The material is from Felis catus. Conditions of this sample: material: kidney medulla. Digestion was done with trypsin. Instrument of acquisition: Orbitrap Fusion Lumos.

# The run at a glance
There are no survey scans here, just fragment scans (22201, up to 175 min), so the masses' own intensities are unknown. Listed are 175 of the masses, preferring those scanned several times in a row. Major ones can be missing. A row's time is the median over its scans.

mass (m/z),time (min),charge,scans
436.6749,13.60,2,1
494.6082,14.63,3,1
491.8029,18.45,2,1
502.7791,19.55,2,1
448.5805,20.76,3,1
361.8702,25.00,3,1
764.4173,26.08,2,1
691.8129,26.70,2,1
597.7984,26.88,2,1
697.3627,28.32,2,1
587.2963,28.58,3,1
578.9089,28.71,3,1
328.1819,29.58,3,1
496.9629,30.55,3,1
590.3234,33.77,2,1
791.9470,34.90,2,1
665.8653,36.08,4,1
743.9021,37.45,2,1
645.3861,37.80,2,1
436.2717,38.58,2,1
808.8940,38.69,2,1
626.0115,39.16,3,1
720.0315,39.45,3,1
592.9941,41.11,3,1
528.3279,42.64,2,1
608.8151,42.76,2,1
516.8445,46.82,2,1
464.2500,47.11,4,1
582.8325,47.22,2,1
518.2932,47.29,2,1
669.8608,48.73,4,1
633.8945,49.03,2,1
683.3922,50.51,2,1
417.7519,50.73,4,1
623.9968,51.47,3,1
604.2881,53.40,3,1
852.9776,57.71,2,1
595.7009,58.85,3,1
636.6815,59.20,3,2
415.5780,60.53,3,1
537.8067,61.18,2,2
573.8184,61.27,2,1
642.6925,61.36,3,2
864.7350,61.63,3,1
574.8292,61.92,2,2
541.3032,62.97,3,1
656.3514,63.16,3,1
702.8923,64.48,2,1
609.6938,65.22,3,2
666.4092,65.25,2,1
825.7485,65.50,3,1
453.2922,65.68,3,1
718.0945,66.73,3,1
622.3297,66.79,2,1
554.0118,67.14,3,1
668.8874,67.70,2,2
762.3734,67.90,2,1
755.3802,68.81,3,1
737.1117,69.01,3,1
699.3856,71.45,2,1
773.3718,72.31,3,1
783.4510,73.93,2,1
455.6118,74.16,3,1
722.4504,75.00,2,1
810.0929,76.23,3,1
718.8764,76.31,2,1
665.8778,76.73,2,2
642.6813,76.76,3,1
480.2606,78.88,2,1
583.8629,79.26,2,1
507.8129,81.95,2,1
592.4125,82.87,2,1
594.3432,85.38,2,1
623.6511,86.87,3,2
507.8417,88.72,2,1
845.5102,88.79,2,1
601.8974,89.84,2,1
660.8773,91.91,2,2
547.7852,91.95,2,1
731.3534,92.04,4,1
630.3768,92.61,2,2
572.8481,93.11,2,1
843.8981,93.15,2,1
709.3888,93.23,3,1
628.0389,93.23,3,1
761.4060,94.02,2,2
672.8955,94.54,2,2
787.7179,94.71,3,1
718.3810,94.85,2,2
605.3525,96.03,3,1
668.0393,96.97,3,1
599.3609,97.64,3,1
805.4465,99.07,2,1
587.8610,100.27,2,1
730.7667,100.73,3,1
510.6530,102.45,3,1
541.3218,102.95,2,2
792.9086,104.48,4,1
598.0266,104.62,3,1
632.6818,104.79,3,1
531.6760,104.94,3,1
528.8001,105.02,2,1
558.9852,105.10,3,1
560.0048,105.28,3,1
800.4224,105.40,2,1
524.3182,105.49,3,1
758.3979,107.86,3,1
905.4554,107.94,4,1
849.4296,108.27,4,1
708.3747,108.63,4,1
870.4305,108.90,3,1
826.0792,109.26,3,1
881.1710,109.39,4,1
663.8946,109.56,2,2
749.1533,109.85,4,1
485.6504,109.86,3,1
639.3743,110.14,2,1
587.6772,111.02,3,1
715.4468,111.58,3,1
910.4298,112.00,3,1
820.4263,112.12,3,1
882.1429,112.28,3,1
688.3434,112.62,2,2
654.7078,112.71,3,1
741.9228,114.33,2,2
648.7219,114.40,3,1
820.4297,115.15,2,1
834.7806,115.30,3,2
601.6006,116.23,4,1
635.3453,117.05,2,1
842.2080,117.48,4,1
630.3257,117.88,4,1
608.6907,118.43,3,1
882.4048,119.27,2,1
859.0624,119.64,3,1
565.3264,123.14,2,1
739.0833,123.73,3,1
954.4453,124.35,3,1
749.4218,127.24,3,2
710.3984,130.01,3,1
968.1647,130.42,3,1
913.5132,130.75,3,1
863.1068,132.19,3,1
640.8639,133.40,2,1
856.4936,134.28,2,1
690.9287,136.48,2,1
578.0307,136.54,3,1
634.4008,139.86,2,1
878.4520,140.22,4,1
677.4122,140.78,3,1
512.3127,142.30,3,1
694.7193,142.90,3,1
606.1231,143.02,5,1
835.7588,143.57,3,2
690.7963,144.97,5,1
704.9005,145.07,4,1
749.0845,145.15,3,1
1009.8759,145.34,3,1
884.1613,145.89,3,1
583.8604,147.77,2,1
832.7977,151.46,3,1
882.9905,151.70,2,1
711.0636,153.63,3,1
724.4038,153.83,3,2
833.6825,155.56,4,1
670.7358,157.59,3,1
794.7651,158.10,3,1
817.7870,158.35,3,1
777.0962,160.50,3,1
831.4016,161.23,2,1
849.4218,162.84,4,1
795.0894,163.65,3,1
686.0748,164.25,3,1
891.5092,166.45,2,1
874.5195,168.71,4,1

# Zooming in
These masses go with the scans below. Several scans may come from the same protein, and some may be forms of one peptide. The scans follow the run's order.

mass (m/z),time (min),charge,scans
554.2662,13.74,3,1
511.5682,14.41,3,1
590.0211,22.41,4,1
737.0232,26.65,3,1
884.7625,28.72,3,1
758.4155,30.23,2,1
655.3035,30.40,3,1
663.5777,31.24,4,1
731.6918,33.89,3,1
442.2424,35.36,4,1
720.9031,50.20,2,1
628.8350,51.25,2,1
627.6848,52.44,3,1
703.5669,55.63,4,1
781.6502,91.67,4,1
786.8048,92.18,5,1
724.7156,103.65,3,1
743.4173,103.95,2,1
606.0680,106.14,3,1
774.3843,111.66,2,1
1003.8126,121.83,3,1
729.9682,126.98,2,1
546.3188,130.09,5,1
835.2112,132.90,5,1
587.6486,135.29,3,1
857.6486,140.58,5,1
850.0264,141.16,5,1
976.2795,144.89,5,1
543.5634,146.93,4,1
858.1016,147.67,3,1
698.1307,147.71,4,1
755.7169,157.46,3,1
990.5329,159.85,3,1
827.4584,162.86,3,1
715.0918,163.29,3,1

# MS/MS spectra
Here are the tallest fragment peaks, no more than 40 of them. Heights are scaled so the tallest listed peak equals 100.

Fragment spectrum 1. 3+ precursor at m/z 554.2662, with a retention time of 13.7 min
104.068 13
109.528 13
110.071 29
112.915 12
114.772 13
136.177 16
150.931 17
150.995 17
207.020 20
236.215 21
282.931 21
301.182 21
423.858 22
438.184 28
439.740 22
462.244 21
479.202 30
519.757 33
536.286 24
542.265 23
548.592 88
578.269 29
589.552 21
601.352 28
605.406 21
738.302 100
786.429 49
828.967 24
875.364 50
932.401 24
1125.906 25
Identified fragments: y4 479.202 | y5 578.269 | y6 738.302 | y7 875.364 | y7++ 438.184 | b3 601.352 | b3++ 301.182 | b5 786.429 | b6++ 462.244 | b7++ 542.265 | prec-NH3+++ 548.592 | imm H 110.071
Candidate sequences:
1) K[+229.1629]NEANHC[+57.0215]VC[+57.0215]GSR (confidence 0.60)
2) [+229.1629]-KNEANHC[+57.0215]VC[+57.0215]GSR (confidence 0.25)
From: Pregnancy zone protein-like (PZP, A0ABI7YCX2)

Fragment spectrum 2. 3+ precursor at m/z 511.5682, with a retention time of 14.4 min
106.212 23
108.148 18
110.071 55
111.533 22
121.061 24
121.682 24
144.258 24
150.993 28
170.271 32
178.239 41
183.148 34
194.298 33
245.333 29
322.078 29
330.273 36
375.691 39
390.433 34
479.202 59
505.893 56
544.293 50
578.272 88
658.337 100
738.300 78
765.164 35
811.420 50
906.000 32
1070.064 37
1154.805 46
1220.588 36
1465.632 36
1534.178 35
Identified fragments: y4 479.202 | y5 578.272 | y6 738.300 | b3 544.293 | b4 658.337 | prec-NH3+++ 505.893 | imm H 110.071
Candidate sequences:
1) [+229.1629]-NEANHC[+57.0215]VC[+57.0215]GSR (confidence 0.99)
From: Pregnancy zone protein-like (PZP, A0ABI7YCX2)

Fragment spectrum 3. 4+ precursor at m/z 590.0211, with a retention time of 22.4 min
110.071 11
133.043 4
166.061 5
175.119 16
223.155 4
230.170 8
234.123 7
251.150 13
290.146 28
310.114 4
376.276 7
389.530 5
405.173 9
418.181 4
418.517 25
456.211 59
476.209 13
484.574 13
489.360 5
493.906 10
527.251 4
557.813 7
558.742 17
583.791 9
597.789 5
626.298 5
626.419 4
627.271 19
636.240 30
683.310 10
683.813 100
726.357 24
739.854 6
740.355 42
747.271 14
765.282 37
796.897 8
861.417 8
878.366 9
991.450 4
Identified fragments: y1 175.119 | y2 290.146 | y3 405.173 | y4 476.209 | y5 636.240 | y6 765.282 | y7 878.366 | y8 991.450 | b2 251.150 | b7++ 597.789 | b8++ 626.298 | b9++ 683.813 | b9+++ 456.211 | b10++ 740.355 | b10+++ 493.906 | b11++ 796.897 | b12++ 861.417 | y5-NH3++ 310.114 | y6-H2O 747.271 | a2 223.155 | imm H 110.071 | imm C(cam) 133.043 | cleaved tag 230.170
Candidate sequences:
1) IHK[+229.1629]EC[+57.0215]C[+57.0215]HGDLLEC[+57.0215]ADDR (confidence 0.99)
From: Albumin (ALB, P49064)

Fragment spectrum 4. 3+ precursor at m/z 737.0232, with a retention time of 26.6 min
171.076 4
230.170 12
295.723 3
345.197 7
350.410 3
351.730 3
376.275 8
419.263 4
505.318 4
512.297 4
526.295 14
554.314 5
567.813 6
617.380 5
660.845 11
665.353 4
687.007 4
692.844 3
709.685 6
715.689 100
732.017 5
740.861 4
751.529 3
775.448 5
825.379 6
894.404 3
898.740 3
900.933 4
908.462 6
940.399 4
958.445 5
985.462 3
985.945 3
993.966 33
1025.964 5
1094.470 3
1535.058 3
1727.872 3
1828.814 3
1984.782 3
Identified fragments: y1 376.275 | y2 505.318 | y3 665.353 | y4 825.379 | y5 940.399 | b1 345.197 | b2++ 351.730 | b5++ 526.295 | b8++ 692.844 | prec-CH4SO+++ 715.689 | cleaved tag 230.170
Candidate sequences:
1) [+229.1629]-DK[+229.1629]YGEM[+15.9949]ADC[+57.0215]C[+57.0215]EK[+229.1629] (confidence 0.99)
From: Albumin (ALB, P49064)

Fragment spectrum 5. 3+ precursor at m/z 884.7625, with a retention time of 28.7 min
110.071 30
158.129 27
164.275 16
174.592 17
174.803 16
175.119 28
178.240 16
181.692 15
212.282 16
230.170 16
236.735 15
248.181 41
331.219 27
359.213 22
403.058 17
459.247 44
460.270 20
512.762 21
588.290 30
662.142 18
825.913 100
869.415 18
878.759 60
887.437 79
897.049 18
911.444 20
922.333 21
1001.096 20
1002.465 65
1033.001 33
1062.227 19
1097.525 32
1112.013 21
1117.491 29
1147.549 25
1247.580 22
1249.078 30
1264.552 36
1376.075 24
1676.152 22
Identified fragments: y1 175.119 | y3 459.247 | y4 588.290 | y7 887.437 | y8 1002.465 | y9 1117.491 | y10 1264.552 | y18++ 1112.013 | y19++ 1147.549 | b1 359.213 | b6 911.444 | b7++ 512.762 | b12++ 825.913 | b16++ 1033.001 | b17++ 1097.525 | a1 331.219 | prec-H2O+++ 878.759 | imm H 110.071 | cleaved tag 230.170
Candidate sequences:
1) [+229.1629]-EAHQSEIAHRFN[+0.9840]DLGEEHFR (confidence 0.99)
From: Albumin (ALB, P49064)

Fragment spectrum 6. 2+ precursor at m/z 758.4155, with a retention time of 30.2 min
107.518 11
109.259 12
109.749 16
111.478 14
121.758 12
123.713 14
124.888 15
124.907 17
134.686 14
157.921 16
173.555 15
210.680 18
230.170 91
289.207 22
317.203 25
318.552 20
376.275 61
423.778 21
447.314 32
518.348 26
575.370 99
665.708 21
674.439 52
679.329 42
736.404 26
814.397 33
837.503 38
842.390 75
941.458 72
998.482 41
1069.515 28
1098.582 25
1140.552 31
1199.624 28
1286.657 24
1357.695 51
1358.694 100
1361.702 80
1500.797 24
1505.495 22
Identified fragments: y1 376.275 | y2 447.314 | y3 518.348 | y4 575.370 | y5 674.439 | y6 837.503 | y8 1098.582 | y9 1199.624 | b1 317.203 | b4 679.329 | b5 842.390 | b6 941.458 | b7 998.482 | b8 1069.515 | b9 1140.552 | a1 289.207 | a5 814.397 | cleaved tag 230.170
Candidate sequences:
1) [+229.1629]-STC[+57.0215]TYVGAAK[+229.1629] (confidence 0.99)
From: GMP reductase (GMPR, A0ABI7Z2Y3)

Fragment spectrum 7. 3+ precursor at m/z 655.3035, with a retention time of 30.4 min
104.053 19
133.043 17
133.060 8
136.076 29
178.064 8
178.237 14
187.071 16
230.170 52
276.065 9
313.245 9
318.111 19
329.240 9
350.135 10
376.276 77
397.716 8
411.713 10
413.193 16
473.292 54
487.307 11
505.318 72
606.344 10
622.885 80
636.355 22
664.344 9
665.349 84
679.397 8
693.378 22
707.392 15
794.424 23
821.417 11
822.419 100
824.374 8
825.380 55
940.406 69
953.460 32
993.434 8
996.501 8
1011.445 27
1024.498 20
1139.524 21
Against scan 4, this peptide measures about 245.16 Da lighter. Recurring here: scan 4's y1, y2, y3, y4 and y5.
Identified fragments: y1 376.276 | y2 505.318 | y3 665.349 | y4 825.380 | y4++ 413.193 | y5 940.406 | y6 1011.445 | b2 473.292 | b3 636.355 | b4 693.378 | b5 822.419 | b5++ 411.713 | b6 953.460 | b7 1024.498 | b8 1139.524 | y2-H2O 487.307 | y6-H2O 993.434 | a5 794.424 | a7 996.501 | internal-GE 187.071 | internal-DC[+57.0215] 276.065 | internal-GEM 318.111 | internal-YGE 350.135 | internal-K[+229.1629]YGE 707.392 | imm M 104.053 | imm C(cam) 133.043 | imm Y 136.076 | cleaved tag 230.170
Candidate sequences:
1) DK[+229.1629]YGEMADC[+57.0215]C[+57.0215]EK[+229.1629] (confidence 0.99)
From: Albumin (ALB, P49064)

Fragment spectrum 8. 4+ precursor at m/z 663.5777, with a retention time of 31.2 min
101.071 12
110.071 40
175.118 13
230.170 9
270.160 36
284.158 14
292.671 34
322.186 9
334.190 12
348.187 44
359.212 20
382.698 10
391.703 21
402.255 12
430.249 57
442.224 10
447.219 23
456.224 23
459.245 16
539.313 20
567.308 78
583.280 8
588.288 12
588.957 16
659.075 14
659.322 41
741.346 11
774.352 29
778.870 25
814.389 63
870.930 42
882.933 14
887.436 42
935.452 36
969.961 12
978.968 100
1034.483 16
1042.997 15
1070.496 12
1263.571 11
Compared with scan 5, the neutral mass is about 0.98 Da lighter. The peaks in common include that scan's b1, y1, y3, y4 and y7. Shifted by that mass: scan 5's y10 to 1263.571.
Identified fragments: y1 175.118 | y2 322.186 | y3 459.245 | y4 588.288 | y6 774.352 | y7 887.436 | y10 1263.571 | y12++ 778.870 | y13++ 814.389 | y14++ 870.930 | y15++ 935.452 | y16++ 978.968 | y17++ 1042.997 | b1 359.212 | b2 430.249 | b3 567.308 | b3++ 284.158 | b4++ 348.187 | b5++ 391.703 | b6++ 456.224 | b13++ 882.933 | b13+++ 588.957 | y16-H2O++ 969.961 | y17-NH3++ 1034.483 | b5-H2O++ 382.698 | b6-H2O++ 447.219 | a2 402.255 | a3 539.313 | prec-H2O++++ 659.075 | prec-NH3++++ 659.322 | imm Q 101.071 | imm H 110.071 | cleaved tag 230.170
Candidate sequences:
1) [+229.1629]-EAHQSEIAHRFNDLGEEHFR (confidence 0.99)
From: Albumin (ALB, P49064)

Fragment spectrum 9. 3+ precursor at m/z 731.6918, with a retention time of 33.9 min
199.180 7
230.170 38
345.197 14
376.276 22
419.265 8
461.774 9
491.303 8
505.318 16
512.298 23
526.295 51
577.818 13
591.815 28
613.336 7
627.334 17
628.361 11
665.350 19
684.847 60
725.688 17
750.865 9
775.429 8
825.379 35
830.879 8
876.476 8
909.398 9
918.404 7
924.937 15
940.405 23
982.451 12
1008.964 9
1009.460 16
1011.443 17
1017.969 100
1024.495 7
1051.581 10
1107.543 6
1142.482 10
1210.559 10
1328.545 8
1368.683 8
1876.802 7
Against scan 7, this peptide measures about 229.16 Da heavier. The peaks in common include that scan's y1, y2, y3, y4, y5 and y6. Moved by the same mass, divided by the ion's charge: that scan's b5 to 1051.581, b5++ to 526.295, b8 to 1368.683.
Identified fragments: y1 376.276 | y2 505.318 | y3 665.350 | y4 825.379 | y5 940.405 | y6 1011.443 | y7 1142.482 | y9 1328.545 | y11++ 924.937 | b1 345.197 | b4++ 461.774 | b5 1051.581 | b5++ 526.295 | b6++ 591.815 | b7++ 627.334 | b8 1368.683 | b8++ 684.847 | b11++ 909.398 | prec-H2O+++ 725.688 | cleaved tag 230.170
Candidate sequences:
1) [+229.1629]-DK[+229.1629]YGEMADC[+57.0215]C[+57.0215]EK[+229.1629] (confidence 0.99)
From: Albumin (ALB, P49064)

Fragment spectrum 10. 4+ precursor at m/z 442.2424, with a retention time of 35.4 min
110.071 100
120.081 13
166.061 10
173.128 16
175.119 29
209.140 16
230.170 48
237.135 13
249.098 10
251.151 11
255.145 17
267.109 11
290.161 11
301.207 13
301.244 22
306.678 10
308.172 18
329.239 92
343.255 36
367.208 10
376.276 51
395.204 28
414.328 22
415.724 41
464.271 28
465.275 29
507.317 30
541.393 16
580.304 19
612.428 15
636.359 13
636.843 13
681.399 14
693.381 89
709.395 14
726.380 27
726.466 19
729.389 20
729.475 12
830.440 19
Identified fragments: y1 376.276 | y2 507.317 | y3 636.359 | y4 693.381 | y5 830.440 | y5++ 415.724 | y8++ 580.304 | y9++ 636.843 | b4 395.204 | a4 367.208 | internal-GIH 308.172 | imm H 110.071 | cleaved tag 230.170
Candidate sequences:
1) SGIHVLSIEHGEMK[+229.1629] (confidence 0.99)
From: Pregnancy zone protein-like (PZP, A0ABI7YCX2)

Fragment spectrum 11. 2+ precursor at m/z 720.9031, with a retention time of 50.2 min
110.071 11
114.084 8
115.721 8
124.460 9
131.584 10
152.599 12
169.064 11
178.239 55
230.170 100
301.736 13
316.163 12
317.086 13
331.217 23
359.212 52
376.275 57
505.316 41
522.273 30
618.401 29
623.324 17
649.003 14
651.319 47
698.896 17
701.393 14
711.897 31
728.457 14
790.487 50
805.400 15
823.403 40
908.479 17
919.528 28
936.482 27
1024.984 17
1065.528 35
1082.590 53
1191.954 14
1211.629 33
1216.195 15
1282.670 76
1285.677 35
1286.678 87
Identified fragments: y1 376.275 | y2 505.316 | y3 618.401 | y5 790.487 | y6 919.528 | y7 1082.590 | b1 359.212 | b2 522.273 | b3 651.319 | b5 823.403 | b6 936.482 | b7 1065.528 | a1 331.217 | a3 623.324 | prec-H2O++ 711.897 | cleaved tag 230.170
Candidate sequences:
1) [+229.1629]-EYEATLEK[+229.1629] (confidence 0.99)
From: Albumin (ALB, P49064)

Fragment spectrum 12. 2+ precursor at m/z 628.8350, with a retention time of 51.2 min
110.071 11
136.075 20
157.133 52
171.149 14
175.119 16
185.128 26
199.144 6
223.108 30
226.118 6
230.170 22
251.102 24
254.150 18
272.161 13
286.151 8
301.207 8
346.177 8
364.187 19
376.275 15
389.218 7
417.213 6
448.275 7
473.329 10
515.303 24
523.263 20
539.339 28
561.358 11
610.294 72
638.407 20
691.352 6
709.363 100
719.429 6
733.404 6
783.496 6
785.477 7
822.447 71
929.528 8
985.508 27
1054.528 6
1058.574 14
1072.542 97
Identified fragments: y1 175.119 | y4 523.263 | y5 610.294 | y6 709.363 | y7 822.447 | y8 985.508 | y9 1072.542 | b2 185.128 | b3 272.161 | y2-NH3 286.151 | y6-H2O 691.352 | y6-H2O++ 346.177 | y9-H2O 1054.528 | b3-H2O 254.150 | b4-H2O 417.213 | a2 157.133 | internal-SY-CO 223.108 | internal-SY 251.102 | internal-ISY 364.187 | imm Y 136.075
Candidate sequences:
1) AISYLVSGYQR (confidence 0.99)
From: Pregnancy zone protein-like (PZP, A0ABI7YCX2)

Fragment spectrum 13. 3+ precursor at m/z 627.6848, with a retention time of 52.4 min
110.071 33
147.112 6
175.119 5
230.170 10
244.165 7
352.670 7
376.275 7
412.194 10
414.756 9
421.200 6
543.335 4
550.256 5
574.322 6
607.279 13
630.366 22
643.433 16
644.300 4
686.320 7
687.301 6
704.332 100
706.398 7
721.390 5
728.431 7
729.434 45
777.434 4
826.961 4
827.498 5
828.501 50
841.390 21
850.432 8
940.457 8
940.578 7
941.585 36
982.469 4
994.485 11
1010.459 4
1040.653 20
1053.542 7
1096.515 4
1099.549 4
Identified fragments: y1 175.119 | y6 550.256 | y7 607.279 | y8 704.332 | y8++ 352.670 | y9 841.390 | y9++ 421.200 | y10 940.457 | y11 1053.542 | b4 630.366 | b5 729.434 | b6 828.501 | b7 941.585 | b8 1040.653 | y8-H2O 686.320 | y8-NH3 687.301 | y9-H2O++ 412.194 | imm H 110.071 | cleaved tag 230.170
Candidate sequences:
1) [+229.1629]-VTAEVVLVHPGGGSSSR (confidence 0.99)
From: Dolichyl-diphosphooligosaccharide--protein glycosyltransferase subunit 1 (RPN1, A0ABI7X082)

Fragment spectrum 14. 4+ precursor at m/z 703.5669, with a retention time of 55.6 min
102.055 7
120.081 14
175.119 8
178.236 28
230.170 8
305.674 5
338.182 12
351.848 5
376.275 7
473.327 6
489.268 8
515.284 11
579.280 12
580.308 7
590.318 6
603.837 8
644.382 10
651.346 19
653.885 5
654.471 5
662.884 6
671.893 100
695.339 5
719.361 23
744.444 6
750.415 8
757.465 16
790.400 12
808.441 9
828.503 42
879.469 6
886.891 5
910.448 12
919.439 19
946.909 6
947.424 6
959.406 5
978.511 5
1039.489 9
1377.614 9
Identified fragments: y1 175.119 | y2 338.182 | y4 580.308 | y5 651.346 | y6 750.415 | y7 910.448 | y8 1039.489 | y11 1377.614 | y15++ 946.909 | b2 489.268 | b3 590.318 | b4 719.361 | b5 790.400 | b6 919.439 | b13++ 886.891 | imm E 102.055 | imm F 120.081 | cleaved tag 230.170
Candidate sequences:
1) [+229.1629]-VC[+57.0215]TEAEFAC[+57.0215]HSHNEC[+57.0215]VALEYR (confidence 0.99)
From: Heparan sulfate proteoglycan 2 (HSPG2, A0ABI8AJ26)

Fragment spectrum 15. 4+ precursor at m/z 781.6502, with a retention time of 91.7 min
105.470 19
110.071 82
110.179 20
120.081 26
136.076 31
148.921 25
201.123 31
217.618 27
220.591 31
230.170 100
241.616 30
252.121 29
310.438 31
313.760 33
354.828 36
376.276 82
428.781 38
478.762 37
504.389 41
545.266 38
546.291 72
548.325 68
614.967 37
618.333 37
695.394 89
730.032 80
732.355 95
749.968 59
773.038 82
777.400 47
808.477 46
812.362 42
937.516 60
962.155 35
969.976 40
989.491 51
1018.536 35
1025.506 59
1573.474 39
Identified fragments: y1 376.276 | y3 548.325 | y4 695.394 | y5 808.477 | y6 937.516 | b3 546.291 | b5 732.355 | b15++ 1025.506 | prec-NH3++++ 777.400 | imm H 110.071 | imm F 120.081 | cleaved tag 230.170
Candidate sequences:
1) [+229.1629]-GC[+57.0215]VADQSAANC[+57.0215]EK[+229.1629]SLHELFGDK[+229.1629] (confidence 0.90)
From: a variant or close relative of Albumin (ALB, P49064)

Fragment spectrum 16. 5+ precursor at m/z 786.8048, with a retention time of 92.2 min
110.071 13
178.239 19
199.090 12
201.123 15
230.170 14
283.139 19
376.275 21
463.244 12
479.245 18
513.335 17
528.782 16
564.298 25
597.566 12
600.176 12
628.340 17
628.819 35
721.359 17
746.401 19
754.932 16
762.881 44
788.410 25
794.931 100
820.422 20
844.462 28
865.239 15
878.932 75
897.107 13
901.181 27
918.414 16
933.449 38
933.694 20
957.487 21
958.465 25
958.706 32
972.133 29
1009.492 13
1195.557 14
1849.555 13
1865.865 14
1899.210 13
Identified fragments: y1 376.275 | y2 513.335 | y11++ 746.401 | y12++ 794.931 | y13++ 844.462 | b6 820.422 | b7 957.487 | b7++ 479.245 | b8++ 528.782 | b9++ 564.298 | b10++ 628.819 | b12++ 721.359 | b15++ 878.932 | b13-H2O++ 762.881 | internal-TV 201.123 | internal-PGQ 283.139 | imm H 110.071 | cleaved tag 230.170
Candidate sequences:
1) [+229.1629]-IESSSSHVAEGQTVDLNC[+57.0215]VVPGQAHAQVTWHK[+229.1629] (confidence 0.90)
From: Heparan sulfate proteoglycan 2 (HSPG2, A0ABI8AJ26)

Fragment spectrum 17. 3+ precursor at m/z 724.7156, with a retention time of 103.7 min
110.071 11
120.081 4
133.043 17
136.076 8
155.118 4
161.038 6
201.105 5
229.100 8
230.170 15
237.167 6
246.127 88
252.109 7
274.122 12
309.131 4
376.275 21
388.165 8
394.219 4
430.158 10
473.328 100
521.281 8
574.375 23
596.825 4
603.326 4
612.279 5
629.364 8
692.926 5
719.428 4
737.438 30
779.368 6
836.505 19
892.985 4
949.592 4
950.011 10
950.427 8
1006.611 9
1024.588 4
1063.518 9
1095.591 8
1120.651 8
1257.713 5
Identified fragments: y1 376.275 | y2 473.328 | y2++ 237.167 | y3 574.375 | y4 737.438 | y5 836.505 | y6 949.592 | y7 1006.611 | y8 1120.651 | y9 1257.713 | y9++ 629.364 | y14++ 892.985 | y15++ 950.011 | b2 274.122 | b3 388.165 | b11++ 612.279 | y4-H2O 719.428 | a1 133.043 | a2 246.127 | internal-HN 252.109 | internal-HNG 309.131 | internal-NAED 430.158 | imm H 110.071 | imm Y 136.076 | cleaved tag 230.170
Candidate sequences:
1) C[+57.0215]INAEDIVHNGIVYTPK[+229.1629] (confidence 0.99)
From: Pregnancy zone protein-like (PZP, A0ABI7YCX2)

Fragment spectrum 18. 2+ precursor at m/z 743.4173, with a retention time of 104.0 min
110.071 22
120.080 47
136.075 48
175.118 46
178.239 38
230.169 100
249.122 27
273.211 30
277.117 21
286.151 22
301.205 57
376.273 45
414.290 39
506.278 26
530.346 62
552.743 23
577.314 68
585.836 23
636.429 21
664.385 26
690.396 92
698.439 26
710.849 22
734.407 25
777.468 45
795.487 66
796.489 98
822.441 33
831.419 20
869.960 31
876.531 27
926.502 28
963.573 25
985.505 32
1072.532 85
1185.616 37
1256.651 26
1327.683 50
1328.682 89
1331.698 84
Against scan 12, the neutral mass is about 229.16 Da heavier. Shared peaks include that scan's y1, y7, y8 and y9. Moved by the same mass: that scan's b2 to 414.290.
Identified fragments: y1 175.118 | y7 822.441 | y8 985.505 | y9 1072.532 | y10 1185.616 | b1 301.205 | b2 414.290 | b4 664.385 | b5 777.468 | b6 876.531 | b7 963.573 | y2-NH3 286.151 | a1 273.211 | prec-H2O++ 734.407 | imm Y 136.075 | cleaved tag 230.169
Candidate sequences:
1) [+229.1629]-AISYLVSGYQR (confidence 0.99)
From: Pregnancy zone protein-like (PZP, A0ABI7YCX2)

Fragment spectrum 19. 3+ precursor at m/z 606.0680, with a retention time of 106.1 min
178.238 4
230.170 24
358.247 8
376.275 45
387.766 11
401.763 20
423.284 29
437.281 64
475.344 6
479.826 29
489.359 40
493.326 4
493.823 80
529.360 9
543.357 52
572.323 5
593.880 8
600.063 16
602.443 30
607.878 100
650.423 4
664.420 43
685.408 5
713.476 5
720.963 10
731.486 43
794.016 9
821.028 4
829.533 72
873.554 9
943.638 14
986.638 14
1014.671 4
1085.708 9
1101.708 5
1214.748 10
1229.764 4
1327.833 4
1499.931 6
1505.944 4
Identified fragments: y1 376.275 | y2 489.359 | y3 602.443 | y4 731.486 | y6 943.638 | y7 1014.671 | y8 1101.708 | y9 1229.764 | b2++ 358.247 | b3++ 401.763 | b4 873.554 | b4++ 437.281 | b5 986.638 | b5++ 493.823 | b6 1085.708 | b6++ 543.357 | b7 1214.748 | b7++ 607.878 | b8 1327.833 | b8++ 664.420 | b9++ 720.963 | y4-H2O 713.476 | prec-H2O+++ 600.063 | cleaved tag 230.170
Candidate sequences:
1) [+229.1629]-K[+229.1629]QSALVELLK[+229.1629] (confidence 0.99)
From: Albumin (ALB, P49064)

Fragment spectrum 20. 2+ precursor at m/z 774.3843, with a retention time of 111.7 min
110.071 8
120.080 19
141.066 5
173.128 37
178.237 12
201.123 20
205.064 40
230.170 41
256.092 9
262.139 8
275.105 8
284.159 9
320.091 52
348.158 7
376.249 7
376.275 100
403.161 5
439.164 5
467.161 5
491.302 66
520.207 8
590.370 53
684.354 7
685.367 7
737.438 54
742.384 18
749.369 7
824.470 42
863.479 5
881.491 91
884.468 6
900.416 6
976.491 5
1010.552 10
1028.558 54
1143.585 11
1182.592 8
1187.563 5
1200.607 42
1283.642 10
Identified fragments: y1 376.275 | y2 491.302 | y3 590.370 | y4 737.438 | y5 824.470 | y6 881.491 | y7 1028.558 | y8 1143.585 | y9 1200.607 | b2 201.123 | b3 348.158 | b5 520.207 | y6-H2O 863.479 | y7-H2O 1010.552 | y9-H2O 1182.592 | y10-CH4SO 1283.642 | b3-CH4SO 284.159 | a2 173.128 | prec-CH4SO++ 742.384 | internal-M[+15.9949]G 205.064 | internal-M[+15.9949]GD 320.091 | internal-M[+15.9949]GDF 467.161 | imm F 120.080 | cleaved tag 230.170
Candidate sequences:
1) TVM[+15.9949]GDFGSFVDK[+229.1629] (confidence 0.99)
From: Albumin (ALB, P49064)

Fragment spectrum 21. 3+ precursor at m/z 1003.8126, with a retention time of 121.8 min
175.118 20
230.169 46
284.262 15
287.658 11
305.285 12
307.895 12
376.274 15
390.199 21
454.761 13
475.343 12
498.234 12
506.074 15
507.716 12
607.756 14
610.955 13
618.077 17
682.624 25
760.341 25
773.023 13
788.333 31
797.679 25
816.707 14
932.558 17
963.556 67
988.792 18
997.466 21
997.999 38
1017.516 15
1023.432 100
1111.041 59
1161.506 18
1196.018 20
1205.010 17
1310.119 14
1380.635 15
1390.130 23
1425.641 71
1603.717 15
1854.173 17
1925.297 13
Identified fragments: y1 175.118 | y8 963.556 | y17++ 997.999 | y19++ 1111.041 | y22++ 1310.119 | b1 390.199 | b4 788.333 | b6++ 507.716 | b8++ 607.756 | b15++ 1023.432 | b17++ 1161.506 | b18++ 1205.010 | b18-H2O++ 1196.018 | a4 760.341 | prec-H2O+++ 997.466 | cleaved tag 230.169
Candidate sequences:
1) [+229.1629]-C[+57.0215]C[+57.0215]THPEAERLSC[+57.0215]AEDYLSVVLNR picked at isotope +1 (confidence 0.90)
From: Albumin (ALB, P49064)

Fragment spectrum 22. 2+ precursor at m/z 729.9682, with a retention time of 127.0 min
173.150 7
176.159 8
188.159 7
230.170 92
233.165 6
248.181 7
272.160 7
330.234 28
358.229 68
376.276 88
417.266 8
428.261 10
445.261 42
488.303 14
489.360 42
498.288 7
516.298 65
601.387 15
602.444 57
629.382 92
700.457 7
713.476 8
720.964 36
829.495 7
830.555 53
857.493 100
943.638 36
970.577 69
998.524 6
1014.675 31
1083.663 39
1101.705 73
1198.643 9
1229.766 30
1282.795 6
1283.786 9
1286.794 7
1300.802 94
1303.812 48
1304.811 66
Compared with scan 19, this peptide measures about 357.26 Da lighter. Shared peaks include that scan's y1, y2, y3, y6, y7 and y8. Shifted by that mass: scan 19's b4 to 516.298 (b3 here), b5 to 629.382 (b4 here), b7 to 857.493 (b6 here), b8 to 970.577 (b7 here).
Identified fragments: y1 376.276 | y2 489.360 | y3 602.444 | y5 830.555 | y6 943.638 | y7 1014.675 | y8 1101.705 | b1 358.229 | b2 445.261 | b3 516.298 | b4 629.382 | b6 857.493 | b7 970.577 | b8 1083.663 | y4-H2O 713.476 | b3-H2O 498.288 | a1 330.234 | a2 417.266 | a3 488.303 | a4 601.387 | a6 829.495 | prec-H2O++ 720.964 | internal-SAL 272.160 | cleaved tag 230.170
Candidate sequences:
1) [+229.1629]-QSALVELLK[+229.1629] (confidence 0.99)
From: Albumin (ALB, P49064)

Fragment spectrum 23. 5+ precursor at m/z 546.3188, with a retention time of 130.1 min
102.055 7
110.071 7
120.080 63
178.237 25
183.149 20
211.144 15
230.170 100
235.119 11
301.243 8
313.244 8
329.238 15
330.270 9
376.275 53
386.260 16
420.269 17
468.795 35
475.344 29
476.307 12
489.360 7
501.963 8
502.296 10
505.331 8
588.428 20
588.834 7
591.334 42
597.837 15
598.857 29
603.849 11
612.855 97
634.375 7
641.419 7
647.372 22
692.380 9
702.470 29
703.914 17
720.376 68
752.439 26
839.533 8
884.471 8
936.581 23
Identified fragments: y1 376.275 | y2 475.344 | y3 588.428 | y4 702.470 | y5 839.533 | y5++ 420.269 | y6 936.581 | y6++ 468.795 | y8++ 597.837 | y9++ 647.372 | y10++ 703.914 | y11++ 752.439 | y11+++ 501.963 | b1 329.238 | b2 476.307 | b3 591.334 | b4 720.376 | b6++ 612.855 | y8-H2O++ 588.834 | b6-H2O++ 603.849 | a1 301.243 | a4 692.380 | internal-PL-CO 183.149 | internal-PL 211.144 | internal-PH 235.119 | internal-FK[+229.1629] 505.331 | internal-EFK[+229.1629] 634.375 | imm E 102.055 | imm H 110.071 | imm F 120.080 | cleaved tag 230.170 | y11+++ isotope 502.296
Candidate sequences:
1) [+229.1629]-VFDEFK[+229.1629]PLVEEPHNLVK[+229.1629] (confidence 0.99)
From: Albumin (ALB, P49064)

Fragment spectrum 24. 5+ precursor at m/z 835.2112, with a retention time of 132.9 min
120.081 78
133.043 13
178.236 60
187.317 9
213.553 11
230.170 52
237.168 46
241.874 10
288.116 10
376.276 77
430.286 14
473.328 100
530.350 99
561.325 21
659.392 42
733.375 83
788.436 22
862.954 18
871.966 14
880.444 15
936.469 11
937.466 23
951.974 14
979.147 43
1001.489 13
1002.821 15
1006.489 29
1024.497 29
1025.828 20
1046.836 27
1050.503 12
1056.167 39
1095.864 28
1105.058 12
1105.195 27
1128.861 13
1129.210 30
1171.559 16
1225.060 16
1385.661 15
Identified fragments: y1 376.276 | y2 473.328 | y2++ 237.168 | y3 530.350 | y4 659.392 | y5 788.436 | b2 430.286 | b3 561.325 | b5 733.375 | b6 880.444 | b7 937.466 | b8 1024.497 | b9 1171.559 | b11 1385.661 | b12++ 871.966 | b13++ 951.974 | b18++ 1225.060 | b20+++ 979.147 | b21+++ 1002.821 | b22+++ 1056.167 | b23+++ 1105.195 | b24+++ 1128.861 | b8-H2O 1006.489 | b12-H2O++ 862.954 | imm F 120.081 | imm C(cam) 133.043 | cleaved tag 230.170
Candidate sequences:
1) [+229.1629]-TVMGDFGSFVDK[+229.1629]C[+57.0215]C[+57.0215]AAEDK[+229.1629]EAC[+57.0215]FAEEGPK[+229.1629] (confidence 0.99)
From: Albumin (ALB, P49064)

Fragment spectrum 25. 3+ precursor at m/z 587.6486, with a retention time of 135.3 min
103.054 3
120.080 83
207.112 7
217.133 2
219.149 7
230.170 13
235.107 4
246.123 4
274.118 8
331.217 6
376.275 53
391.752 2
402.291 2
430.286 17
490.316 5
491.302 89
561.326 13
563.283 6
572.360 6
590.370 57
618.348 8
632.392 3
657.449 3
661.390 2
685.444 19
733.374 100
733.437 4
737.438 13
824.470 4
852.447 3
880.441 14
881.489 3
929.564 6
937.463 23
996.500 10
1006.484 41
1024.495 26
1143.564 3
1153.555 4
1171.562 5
Against scan 20, this peptide measures about 213.17 Da heavier. The peaks in common include that scan's y1, y2, y3, y4, y5 and y6. Moved by the same mass: that scan's b3 to 561.326, b5 to 733.374.
Identified fragments: y1 376.275 | y2 491.302 | y3 590.370 | y4 737.438 | y5 824.470 | y6 881.489 | b1 331.217 | b2 430.286 | b3 561.326 | b4 618.348 | b5 733.374 | b6 880.441 | b7 937.463 | b8 1024.495 | b9 1171.562 | y3-H2O 572.360 | b8-H2O 1006.484 | b9-H2O 1153.555 | a2 402.291 | a6 852.447 | a8 996.500 | a9 1143.564 | internal-SF-CO 207.112 | internal-SF 235.107 | imm F 120.080 | cleaved tag 230.170
Candidate sequences:
1) [+229.1629]-TVMGDFGSFVDK[+229.1629] (confidence 0.99)
From: Albumin (ALB, P49064)

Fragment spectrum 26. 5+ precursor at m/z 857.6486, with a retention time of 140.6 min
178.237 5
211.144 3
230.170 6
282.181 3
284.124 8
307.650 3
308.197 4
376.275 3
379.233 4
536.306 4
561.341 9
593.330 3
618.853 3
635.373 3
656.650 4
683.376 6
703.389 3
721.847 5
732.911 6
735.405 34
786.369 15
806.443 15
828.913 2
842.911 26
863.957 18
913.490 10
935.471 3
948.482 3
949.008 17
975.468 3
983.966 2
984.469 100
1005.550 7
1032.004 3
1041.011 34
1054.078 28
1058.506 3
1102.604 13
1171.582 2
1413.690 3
Identified fragments: y1 376.275 | y2 536.306 | y3 635.373 | y5++ 561.341 | y6++ 618.853 | y7++ 683.376 | y8++ 732.911 | y9++ 806.443 | y10++ 863.957 | y11++ 913.490 | y12++ 949.008 | y13++ 1005.550 | y14++ 1054.078 | y15++ 1102.604 | y15+++ 735.405 | b3++ 307.650 | b10++ 721.847 | b11++ 786.369 | b12++ 842.911 | b15++ 984.469 | b15+++ 656.650 | b16++ 1041.011 | b15-H2O++ 975.468 | b16-H2O++ 1032.004 | internal-LP 211.144 | internal-LPA 282.181 | internal-PAD 284.124 | internal-LPP 308.197 | internal-PPLA 379.233 | internal-PPLAVD 593.330 | cleaved tag 230.170
Candidate sequences:
1) [+229.1629]-SHC[+57.0215]ISEVERDELPADLPPLAVDFVEDK[+229.1629]EVC[+57.0215]K[+229.1629] (confidence 0.99)
From: Albumin (ALB, P49064)

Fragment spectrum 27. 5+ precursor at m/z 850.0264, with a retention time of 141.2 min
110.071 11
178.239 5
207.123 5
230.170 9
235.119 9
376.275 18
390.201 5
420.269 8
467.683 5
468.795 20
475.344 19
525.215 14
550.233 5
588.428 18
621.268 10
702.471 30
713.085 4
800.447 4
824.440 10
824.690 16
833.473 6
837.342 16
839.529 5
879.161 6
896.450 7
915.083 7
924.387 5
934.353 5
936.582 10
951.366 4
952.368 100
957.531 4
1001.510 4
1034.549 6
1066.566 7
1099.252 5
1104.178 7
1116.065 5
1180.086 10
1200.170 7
Relative to scan 23, this peptide measures about 1518.54 Da heavier. The peaks in common include scan 23's y1, y2, y3, y4, y5, y5++, y6 and y6++.
Identified fragments: y1 376.275 | y2 475.344 | y3 588.428 | y4 702.471 | y5 839.529 | y5++ 420.269 | y6 936.582 | y6++ 468.795 | y14+++ 713.085 | y16++ 1200.170 | y16+++ 800.447 | y17+++ 833.473 | y18+++ 879.161 | y23+++ 1066.566 | b1 390.201 | b2 550.233 | b3 621.268 | b5 837.342 | b6 952.368 | b14++ 924.387 | b19+++ 915.083 | b24+++ 1104.178 | b6-H2O 934.353 | internal-PH-CO 207.123 | internal-PH 235.119 | imm H 110.071 | cleaved tag 230.170
Candidate sequences:
1) [+229.1629]-C[+57.0215]C[+57.0215]ATDDPPAC[+57.0215]YAHVFDEFK[+229.1629]PLVEEPHNLVK[+229.1629] (confidence 0.99)
From: Albumin (ALB, P49064)

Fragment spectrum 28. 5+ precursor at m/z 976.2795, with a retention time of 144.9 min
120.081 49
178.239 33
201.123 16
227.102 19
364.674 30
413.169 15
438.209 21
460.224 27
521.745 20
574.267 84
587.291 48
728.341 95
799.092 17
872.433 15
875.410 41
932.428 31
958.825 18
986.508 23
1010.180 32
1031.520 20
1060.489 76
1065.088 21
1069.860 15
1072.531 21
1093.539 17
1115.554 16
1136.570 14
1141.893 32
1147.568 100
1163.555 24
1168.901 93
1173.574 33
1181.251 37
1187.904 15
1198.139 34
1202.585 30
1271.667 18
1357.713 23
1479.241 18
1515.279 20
Identified fragments: y15++ 1065.088 | y17++ 1198.139 | y17+++ 799.092 | y18++ 1271.667 | y20++ 1357.713 | y21+++ 958.825 | y23+++ 1031.520 | y24+++ 1069.860 | y25+++ 1093.539 | y27+++ 1168.901 | y28+++ 1202.585 | b2 460.224 | b3 574.267 | b5 728.341 | b6 875.410 | b7 932.428 | b8 1060.489 | b9 1173.574 | internal-VT 201.123 | internal-PE 227.102 | internal-PEAD 413.169 | imm F 120.081
Candidate sequences:
1) [+229.1629]-DDNPGFGQLVTPEADAM[+15.9949]C[+57.0215]TAFHENEQRFLGK[+229.1629]YLYEIAR (confidence 0.90)
From: Albumin (ALB, P49064)

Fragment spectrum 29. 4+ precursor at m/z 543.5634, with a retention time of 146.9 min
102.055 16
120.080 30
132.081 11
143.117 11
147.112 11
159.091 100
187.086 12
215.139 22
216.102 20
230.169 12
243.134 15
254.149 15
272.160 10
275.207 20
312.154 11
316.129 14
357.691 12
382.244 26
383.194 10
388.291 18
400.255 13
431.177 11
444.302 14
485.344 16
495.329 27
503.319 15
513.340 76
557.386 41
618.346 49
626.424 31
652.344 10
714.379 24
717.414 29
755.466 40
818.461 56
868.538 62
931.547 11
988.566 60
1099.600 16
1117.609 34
Identified fragments: none
Candidate sequences: no reliable match

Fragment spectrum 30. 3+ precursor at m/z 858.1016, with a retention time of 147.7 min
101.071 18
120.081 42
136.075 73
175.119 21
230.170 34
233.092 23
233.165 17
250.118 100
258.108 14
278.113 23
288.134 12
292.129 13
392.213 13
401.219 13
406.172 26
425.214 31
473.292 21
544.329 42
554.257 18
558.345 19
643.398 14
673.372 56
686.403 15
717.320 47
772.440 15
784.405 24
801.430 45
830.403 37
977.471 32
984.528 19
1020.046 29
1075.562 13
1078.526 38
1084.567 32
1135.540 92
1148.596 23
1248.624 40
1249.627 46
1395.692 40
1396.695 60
Identified fragments: y1 175.119 | y3 425.214 | y4 554.257 | y5 717.320 | y6 830.403 | y7 977.471 | y9 1135.540 | y10 1248.624 | y11 1395.692 | b2 278.113 | b3 406.172 | b7 1078.526 | y16-NH3++ 1075.562 | a2 250.118 | internal-QE 258.108 | internal-YQ 292.129 | internal-K[+229.1629]D 473.292 | internal-AK[+229.1629]D 544.329 | internal-EAK[+229.1629] 558.345 | internal-AK[+229.1629]DV 643.398 | internal-EAK[+229.1629]D 673.372 | internal-QEAK[+229.1629] 686.403 | imm Q 101.071 | imm F 120.081 | imm Y 136.075 | cleaved tag 230.170 | y10 isotope 1249.627 | y11 isotope 1396.695
Candidate sequences:
1) NYQEAK[+229.1629]DVFLGTFLYEYSR (confidence 0.99)
From: Albumin (ALB, P49064)

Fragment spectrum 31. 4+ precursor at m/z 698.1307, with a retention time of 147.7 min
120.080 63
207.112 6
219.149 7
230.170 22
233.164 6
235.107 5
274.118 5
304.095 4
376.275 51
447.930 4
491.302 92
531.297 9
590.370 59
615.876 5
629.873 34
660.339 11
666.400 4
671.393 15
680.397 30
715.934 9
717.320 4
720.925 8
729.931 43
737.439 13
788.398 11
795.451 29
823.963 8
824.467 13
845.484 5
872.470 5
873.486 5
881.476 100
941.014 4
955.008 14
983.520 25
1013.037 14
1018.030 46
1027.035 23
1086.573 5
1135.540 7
Relative to scan 25, the neutral mass is about 1028.57 Da heavier. The peaks in common include scan 25's y1, y2, y3, y4 and y5.
Identified fragments: y1 376.275 | y2 491.302 | y3 590.370 | y4 737.439 | y5 824.467 | b3 531.297 | b4 660.339 | b5 788.398 | b7++ 629.873 | b8++ 680.397 | b9++ 729.931 | b10++ 795.451 | b11++ 823.963 | b13++ 955.008 | b14++ 983.520 | b15++ 1027.035 | b8-H2O++ 671.393 | b9-H2O++ 720.925 | b12-H2O++ 872.470 | b15-H2O++ 1018.030 | internal-SF-CO 207.112 | internal-SF 235.107 | internal-MGD 304.095 | imm F 120.080 | cleaved tag 230.170
Candidate sequences:
1) [+229.1629]-ATEEQLK[+229.1629]TVMGDFGSFVDK[+229.1629] (confidence 0.99)
From: Albumin (ALB, P49064)

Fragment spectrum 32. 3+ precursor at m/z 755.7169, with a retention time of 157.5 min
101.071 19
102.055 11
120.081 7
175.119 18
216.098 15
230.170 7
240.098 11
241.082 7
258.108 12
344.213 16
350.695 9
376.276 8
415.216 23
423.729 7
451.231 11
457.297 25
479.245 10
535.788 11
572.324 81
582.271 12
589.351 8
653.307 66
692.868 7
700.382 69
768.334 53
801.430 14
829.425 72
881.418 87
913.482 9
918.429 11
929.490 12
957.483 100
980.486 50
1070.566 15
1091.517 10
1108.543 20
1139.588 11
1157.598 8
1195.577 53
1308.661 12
Identified fragments: y1 175.119 | y3 451.231 | y4 582.271 | y5 653.307 | y6 768.334 | y7 881.418 | y8 980.486 | y9 1108.543 | y10 1195.577 | y11 1308.661 | b1 344.213 | b2 457.297 | b3 572.324 | b4 700.382 | b5 829.425 | b6 957.483 | b7 1070.566 | b8 1157.598 | y9-NH3 1091.517 | b8-H2O 1139.588 | a5 801.430 | a6 929.490 | internal-SQ 216.098 | internal-QE-H2O 240.098 | internal-QE 258.108 | imm Q 101.071 | imm E 102.055 | imm F 120.081 | cleaved tag 230.170
Candidate sequences:
1) [+229.1629]-NLDQEQLSQVLDAMFER (confidence 0.99)
From: cAMP-dependent protein kinase type II-alpha regulatory subunit (PRKAR2A, A0ABI8AAM4)

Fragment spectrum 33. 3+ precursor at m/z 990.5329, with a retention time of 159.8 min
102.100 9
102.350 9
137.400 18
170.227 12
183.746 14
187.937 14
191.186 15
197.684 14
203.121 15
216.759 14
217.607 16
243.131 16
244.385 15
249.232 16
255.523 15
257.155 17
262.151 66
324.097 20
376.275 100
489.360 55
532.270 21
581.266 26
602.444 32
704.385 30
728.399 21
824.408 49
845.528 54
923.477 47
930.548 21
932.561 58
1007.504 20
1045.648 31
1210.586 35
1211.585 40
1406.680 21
Identified fragments: y1 376.275 | y2 489.360 | y3 602.444 | y6 845.528 | y7 932.561 | y8 1045.648 | b8 824.408 | b9 923.477 | b12 1210.586 | b10-NH3 1007.504 | b11-H2O++ 532.270 | internal-EL 243.131 | b12 isotope 1211.585
Candidate sequences:
1) HTIMAGNVVTGEMVEELILSGADIIK[+229.1629] (confidence 0.90)
From: GMP reductase (GMPR, A0ABI7Z2Y3)

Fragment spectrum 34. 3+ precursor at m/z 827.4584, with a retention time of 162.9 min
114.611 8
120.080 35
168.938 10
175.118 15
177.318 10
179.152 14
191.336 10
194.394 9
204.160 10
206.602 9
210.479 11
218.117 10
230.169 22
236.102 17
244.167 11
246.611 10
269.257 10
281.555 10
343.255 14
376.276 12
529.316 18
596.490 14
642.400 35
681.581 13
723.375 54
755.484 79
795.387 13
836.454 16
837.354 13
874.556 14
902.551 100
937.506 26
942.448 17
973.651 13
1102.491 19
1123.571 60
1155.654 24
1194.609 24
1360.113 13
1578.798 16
Identified fragments: y1 175.118 | y7 723.375 | y8 836.454 | y9 937.506 | y11 1123.571 | y12 1194.609 | y16 1578.798 | b1 343.255 | b3 529.316 | b4 642.400 | b5 755.484 | b6 902.551 | b9-H2O 1155.654 | a6 874.556 | imm F 120.080 | cleaved tag 230.169
Candidate sequences:
1) [+229.1629]-LGELLFPSSLAGETLGSFSGLR (confidence 0.99)
From: Nucleoporin Nup159/Nup146 N-terminal domain-containing protein (NUP214, A0ABI8AQ37)

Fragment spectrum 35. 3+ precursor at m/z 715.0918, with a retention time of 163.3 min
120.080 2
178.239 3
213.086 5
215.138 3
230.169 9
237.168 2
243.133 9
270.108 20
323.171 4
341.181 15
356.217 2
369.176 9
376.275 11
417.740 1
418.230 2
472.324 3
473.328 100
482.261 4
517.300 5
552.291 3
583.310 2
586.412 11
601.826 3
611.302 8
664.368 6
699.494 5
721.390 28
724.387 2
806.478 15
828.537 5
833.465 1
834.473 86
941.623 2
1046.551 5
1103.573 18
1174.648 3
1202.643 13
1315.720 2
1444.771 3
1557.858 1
Identified fragments: y1 376.275 | y2 473.328 | y2++ 237.168 | y3 586.412 | y4 699.494 | y5 828.537 | y6 941.623 | b2 418.230 | b3 517.300 | b4 664.368 | b5 721.390 | b6 834.473 | b8 1046.551 | b9 1103.573 | b10 1202.643 | b11 1315.720 | b12 1444.771 | b13 1557.858 | a6 806.478 | a10 1174.648 | internal-PD 213.086 | internal-LE-CO 215.138 | internal-LE 243.133 | internal-PDG 270.108 | internal-LEL 356.217 | internal-PDGV 369.176 | internal-PDGVL 482.261 | internal-PDGVLE 611.302 | imm F 120.080 | cleaved tag 230.169
Candidate sequences:
1) [+229.1629]-GMVFGIPDGVLELIPK[+229.1629] (confidence 0.99)
From: Heparan sulfate proteoglycan 2 (HSPG2, A0ABI8AJ26)

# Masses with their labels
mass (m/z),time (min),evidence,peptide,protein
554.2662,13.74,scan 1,K[+229.1629]NEANHC[+57.0215]VC[+57.0215]GSR (site uncertain),PZP
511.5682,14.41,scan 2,[+229.1629]-NEANHC[+57.0215]VC[+57.0215]GSR,PZP
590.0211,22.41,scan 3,IHK[+229.1629]EC[+57.0215]C[+57.0215]HGDLLEC[+57.0215]ADDR,ALB
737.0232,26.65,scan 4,[+229.1629]-DK[+229.1629]YGEM[+15.9949]ADC[+57.0215]C[+57.0215]EK[+229.1629],ALB
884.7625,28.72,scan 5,[+229.1629]-EAHQSEIAHRFN[+0.9840]DLGEEHFR,ALB
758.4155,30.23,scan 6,[+229.1629]-STC[+57.0215]TYVGAAK[+229.1629],GMPR
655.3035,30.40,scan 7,DK[+229.1629]YGEMADC[+57.0215]C[+57.0215]EK[+229.1629],ALB
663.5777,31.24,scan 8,[+229.1629]-EAHQSEIAHRFNDLGEEHFR,ALB
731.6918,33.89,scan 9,[+229.1629]-DK[+229.1629]YGEMADC[+57.0215]C[+57.0215]EK[+229.1629],ALB
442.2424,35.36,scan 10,SGIHVLSIEHGEMK[+229.1629],PZP
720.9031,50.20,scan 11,[+229.1629]-EYEATLEK[+229.1629],ALB
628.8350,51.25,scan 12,AISYLVSGYQR,PZP
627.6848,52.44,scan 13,[+229.1629]-VTAEVVLVHPGGGSSSR,RPN1
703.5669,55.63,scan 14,[+229.1629]-VC[+57.0215]TEAEFAC[+57.0215]HSHNEC[+57.0215]VALEYR,HSPG2
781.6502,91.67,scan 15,[+229.1629]-GC[+57.0215]VADQSAANC[+57.0215]EK[+229.1629]SLHELFGDK[+229.1629],a variant or close relative of ALB
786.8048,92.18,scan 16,[+229.1629]-IESSSSHVAEGQTVDLNC[+57.0215]VVPGQAHAQVTWHK[+229.1629],HSPG2
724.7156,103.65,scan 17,C[+57.0215]INAEDIVHNGIVYTPK[+229.1629],PZP
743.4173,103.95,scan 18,[+229.1629]-AISYLVSGYQR,PZP
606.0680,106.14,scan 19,[+229.1629]-K[+229.1629]QSALVELLK[+229.1629],ALB
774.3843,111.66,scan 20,TVM[+15.9949]GDFGSFVDK[+229.1629],ALB
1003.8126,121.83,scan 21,[+229.1629]-C[+57.0215]C[+57.0215]THPEAERLSC[+57.0215]AEDYLSVVLNR picked at isotope +1,ALB
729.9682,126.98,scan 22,[+229.1629]-QSALVELLK[+229.1629],ALB
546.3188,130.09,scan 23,[+229.1629]-VFDEFK[+229.1629]PLVEEPHNLVK[+229.1629],ALB
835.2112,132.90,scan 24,[+229.1629]-TVMGDFGSFVDK[+229.1629]C[+57.0215]C[+57.0215]AAEDK[+229.1629]EAC[+57.0215]FAEEGPK[+229.1629],ALB
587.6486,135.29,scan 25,[+229.1629]-TVMGDFGSFVDK[+229.1629],ALB
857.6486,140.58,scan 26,[+229.1629]-SHC[+57.0215]ISEVERDELPADLPPLAVDFVEDK[+229.1629]EVC[+57.0215]K[+229.1629],ALB
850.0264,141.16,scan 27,[+229.1629]-C[+57.0215]C[+57.0215]ATDDPPAC[+57.0215]YAHVFDEFK[+229.1629]PLVEEPHNLVK[+229.1629],ALB
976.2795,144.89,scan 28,[+229.1629]-DDNPGFGQLVTPEADAM[+15.9949]C[+57.0215]TAFHENEQRFLGK[+229.1629]YLYEIAR,ALB
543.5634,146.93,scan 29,unknown,-
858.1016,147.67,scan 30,NYQEAK[+229.1629]DVFLGTFLYEYSR,ALB
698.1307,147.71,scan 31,[+229.1629]-ATEEQLK[+229.1629]TVMGDFGSFVDK[+229.1629],ALB
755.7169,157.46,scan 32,[+229.1629]-NLDQEQLSQVLDAMFER,PRKAR2A
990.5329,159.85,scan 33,HTIMAGNVVTGEMVEELILSGADIIK[+229.1629],GMPR
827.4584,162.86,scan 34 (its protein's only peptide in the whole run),[+229.1629]-LGELLFPSSLAGETLGSFSGLR,NUP214 (rests on one peptide)
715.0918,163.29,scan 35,[+229.1629]-GMVFGIPDGVLELIPK[+229.1629],HSPG2

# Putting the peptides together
- Scans 1, 2, 10, 12, 17 and 18: 5 peptides of Pregnancy zone protein-like (PZP, A0ABI7YCX2). These scans cover residues 506-519, 641-657, 848-859 and 1011-1021 of its 1485 residues.
- Scans 3, 4, 5, 7, 8, 9, 11, 15, 19, 20, 21, 22, 23, 24, 25, 26, 27, 28, 30 and 31: 16 peptides of Albumin (ALB, P49064) or of its close relatives.
- Scans 6 and 33: 2 peptides of GMP reductase (GMPR, A0ABI7Z2Y3). These scans cover residues 148-173 and 310-319 of its 341 residues.
- Scans 14, 16 and 35: 3 peptides of Heparan sulfate proteoglycan 2 (HSPG2, A0ABI8AJ26). These scans cover residues 193-213, 481-496 and 2737-2768 of its 4402 residues.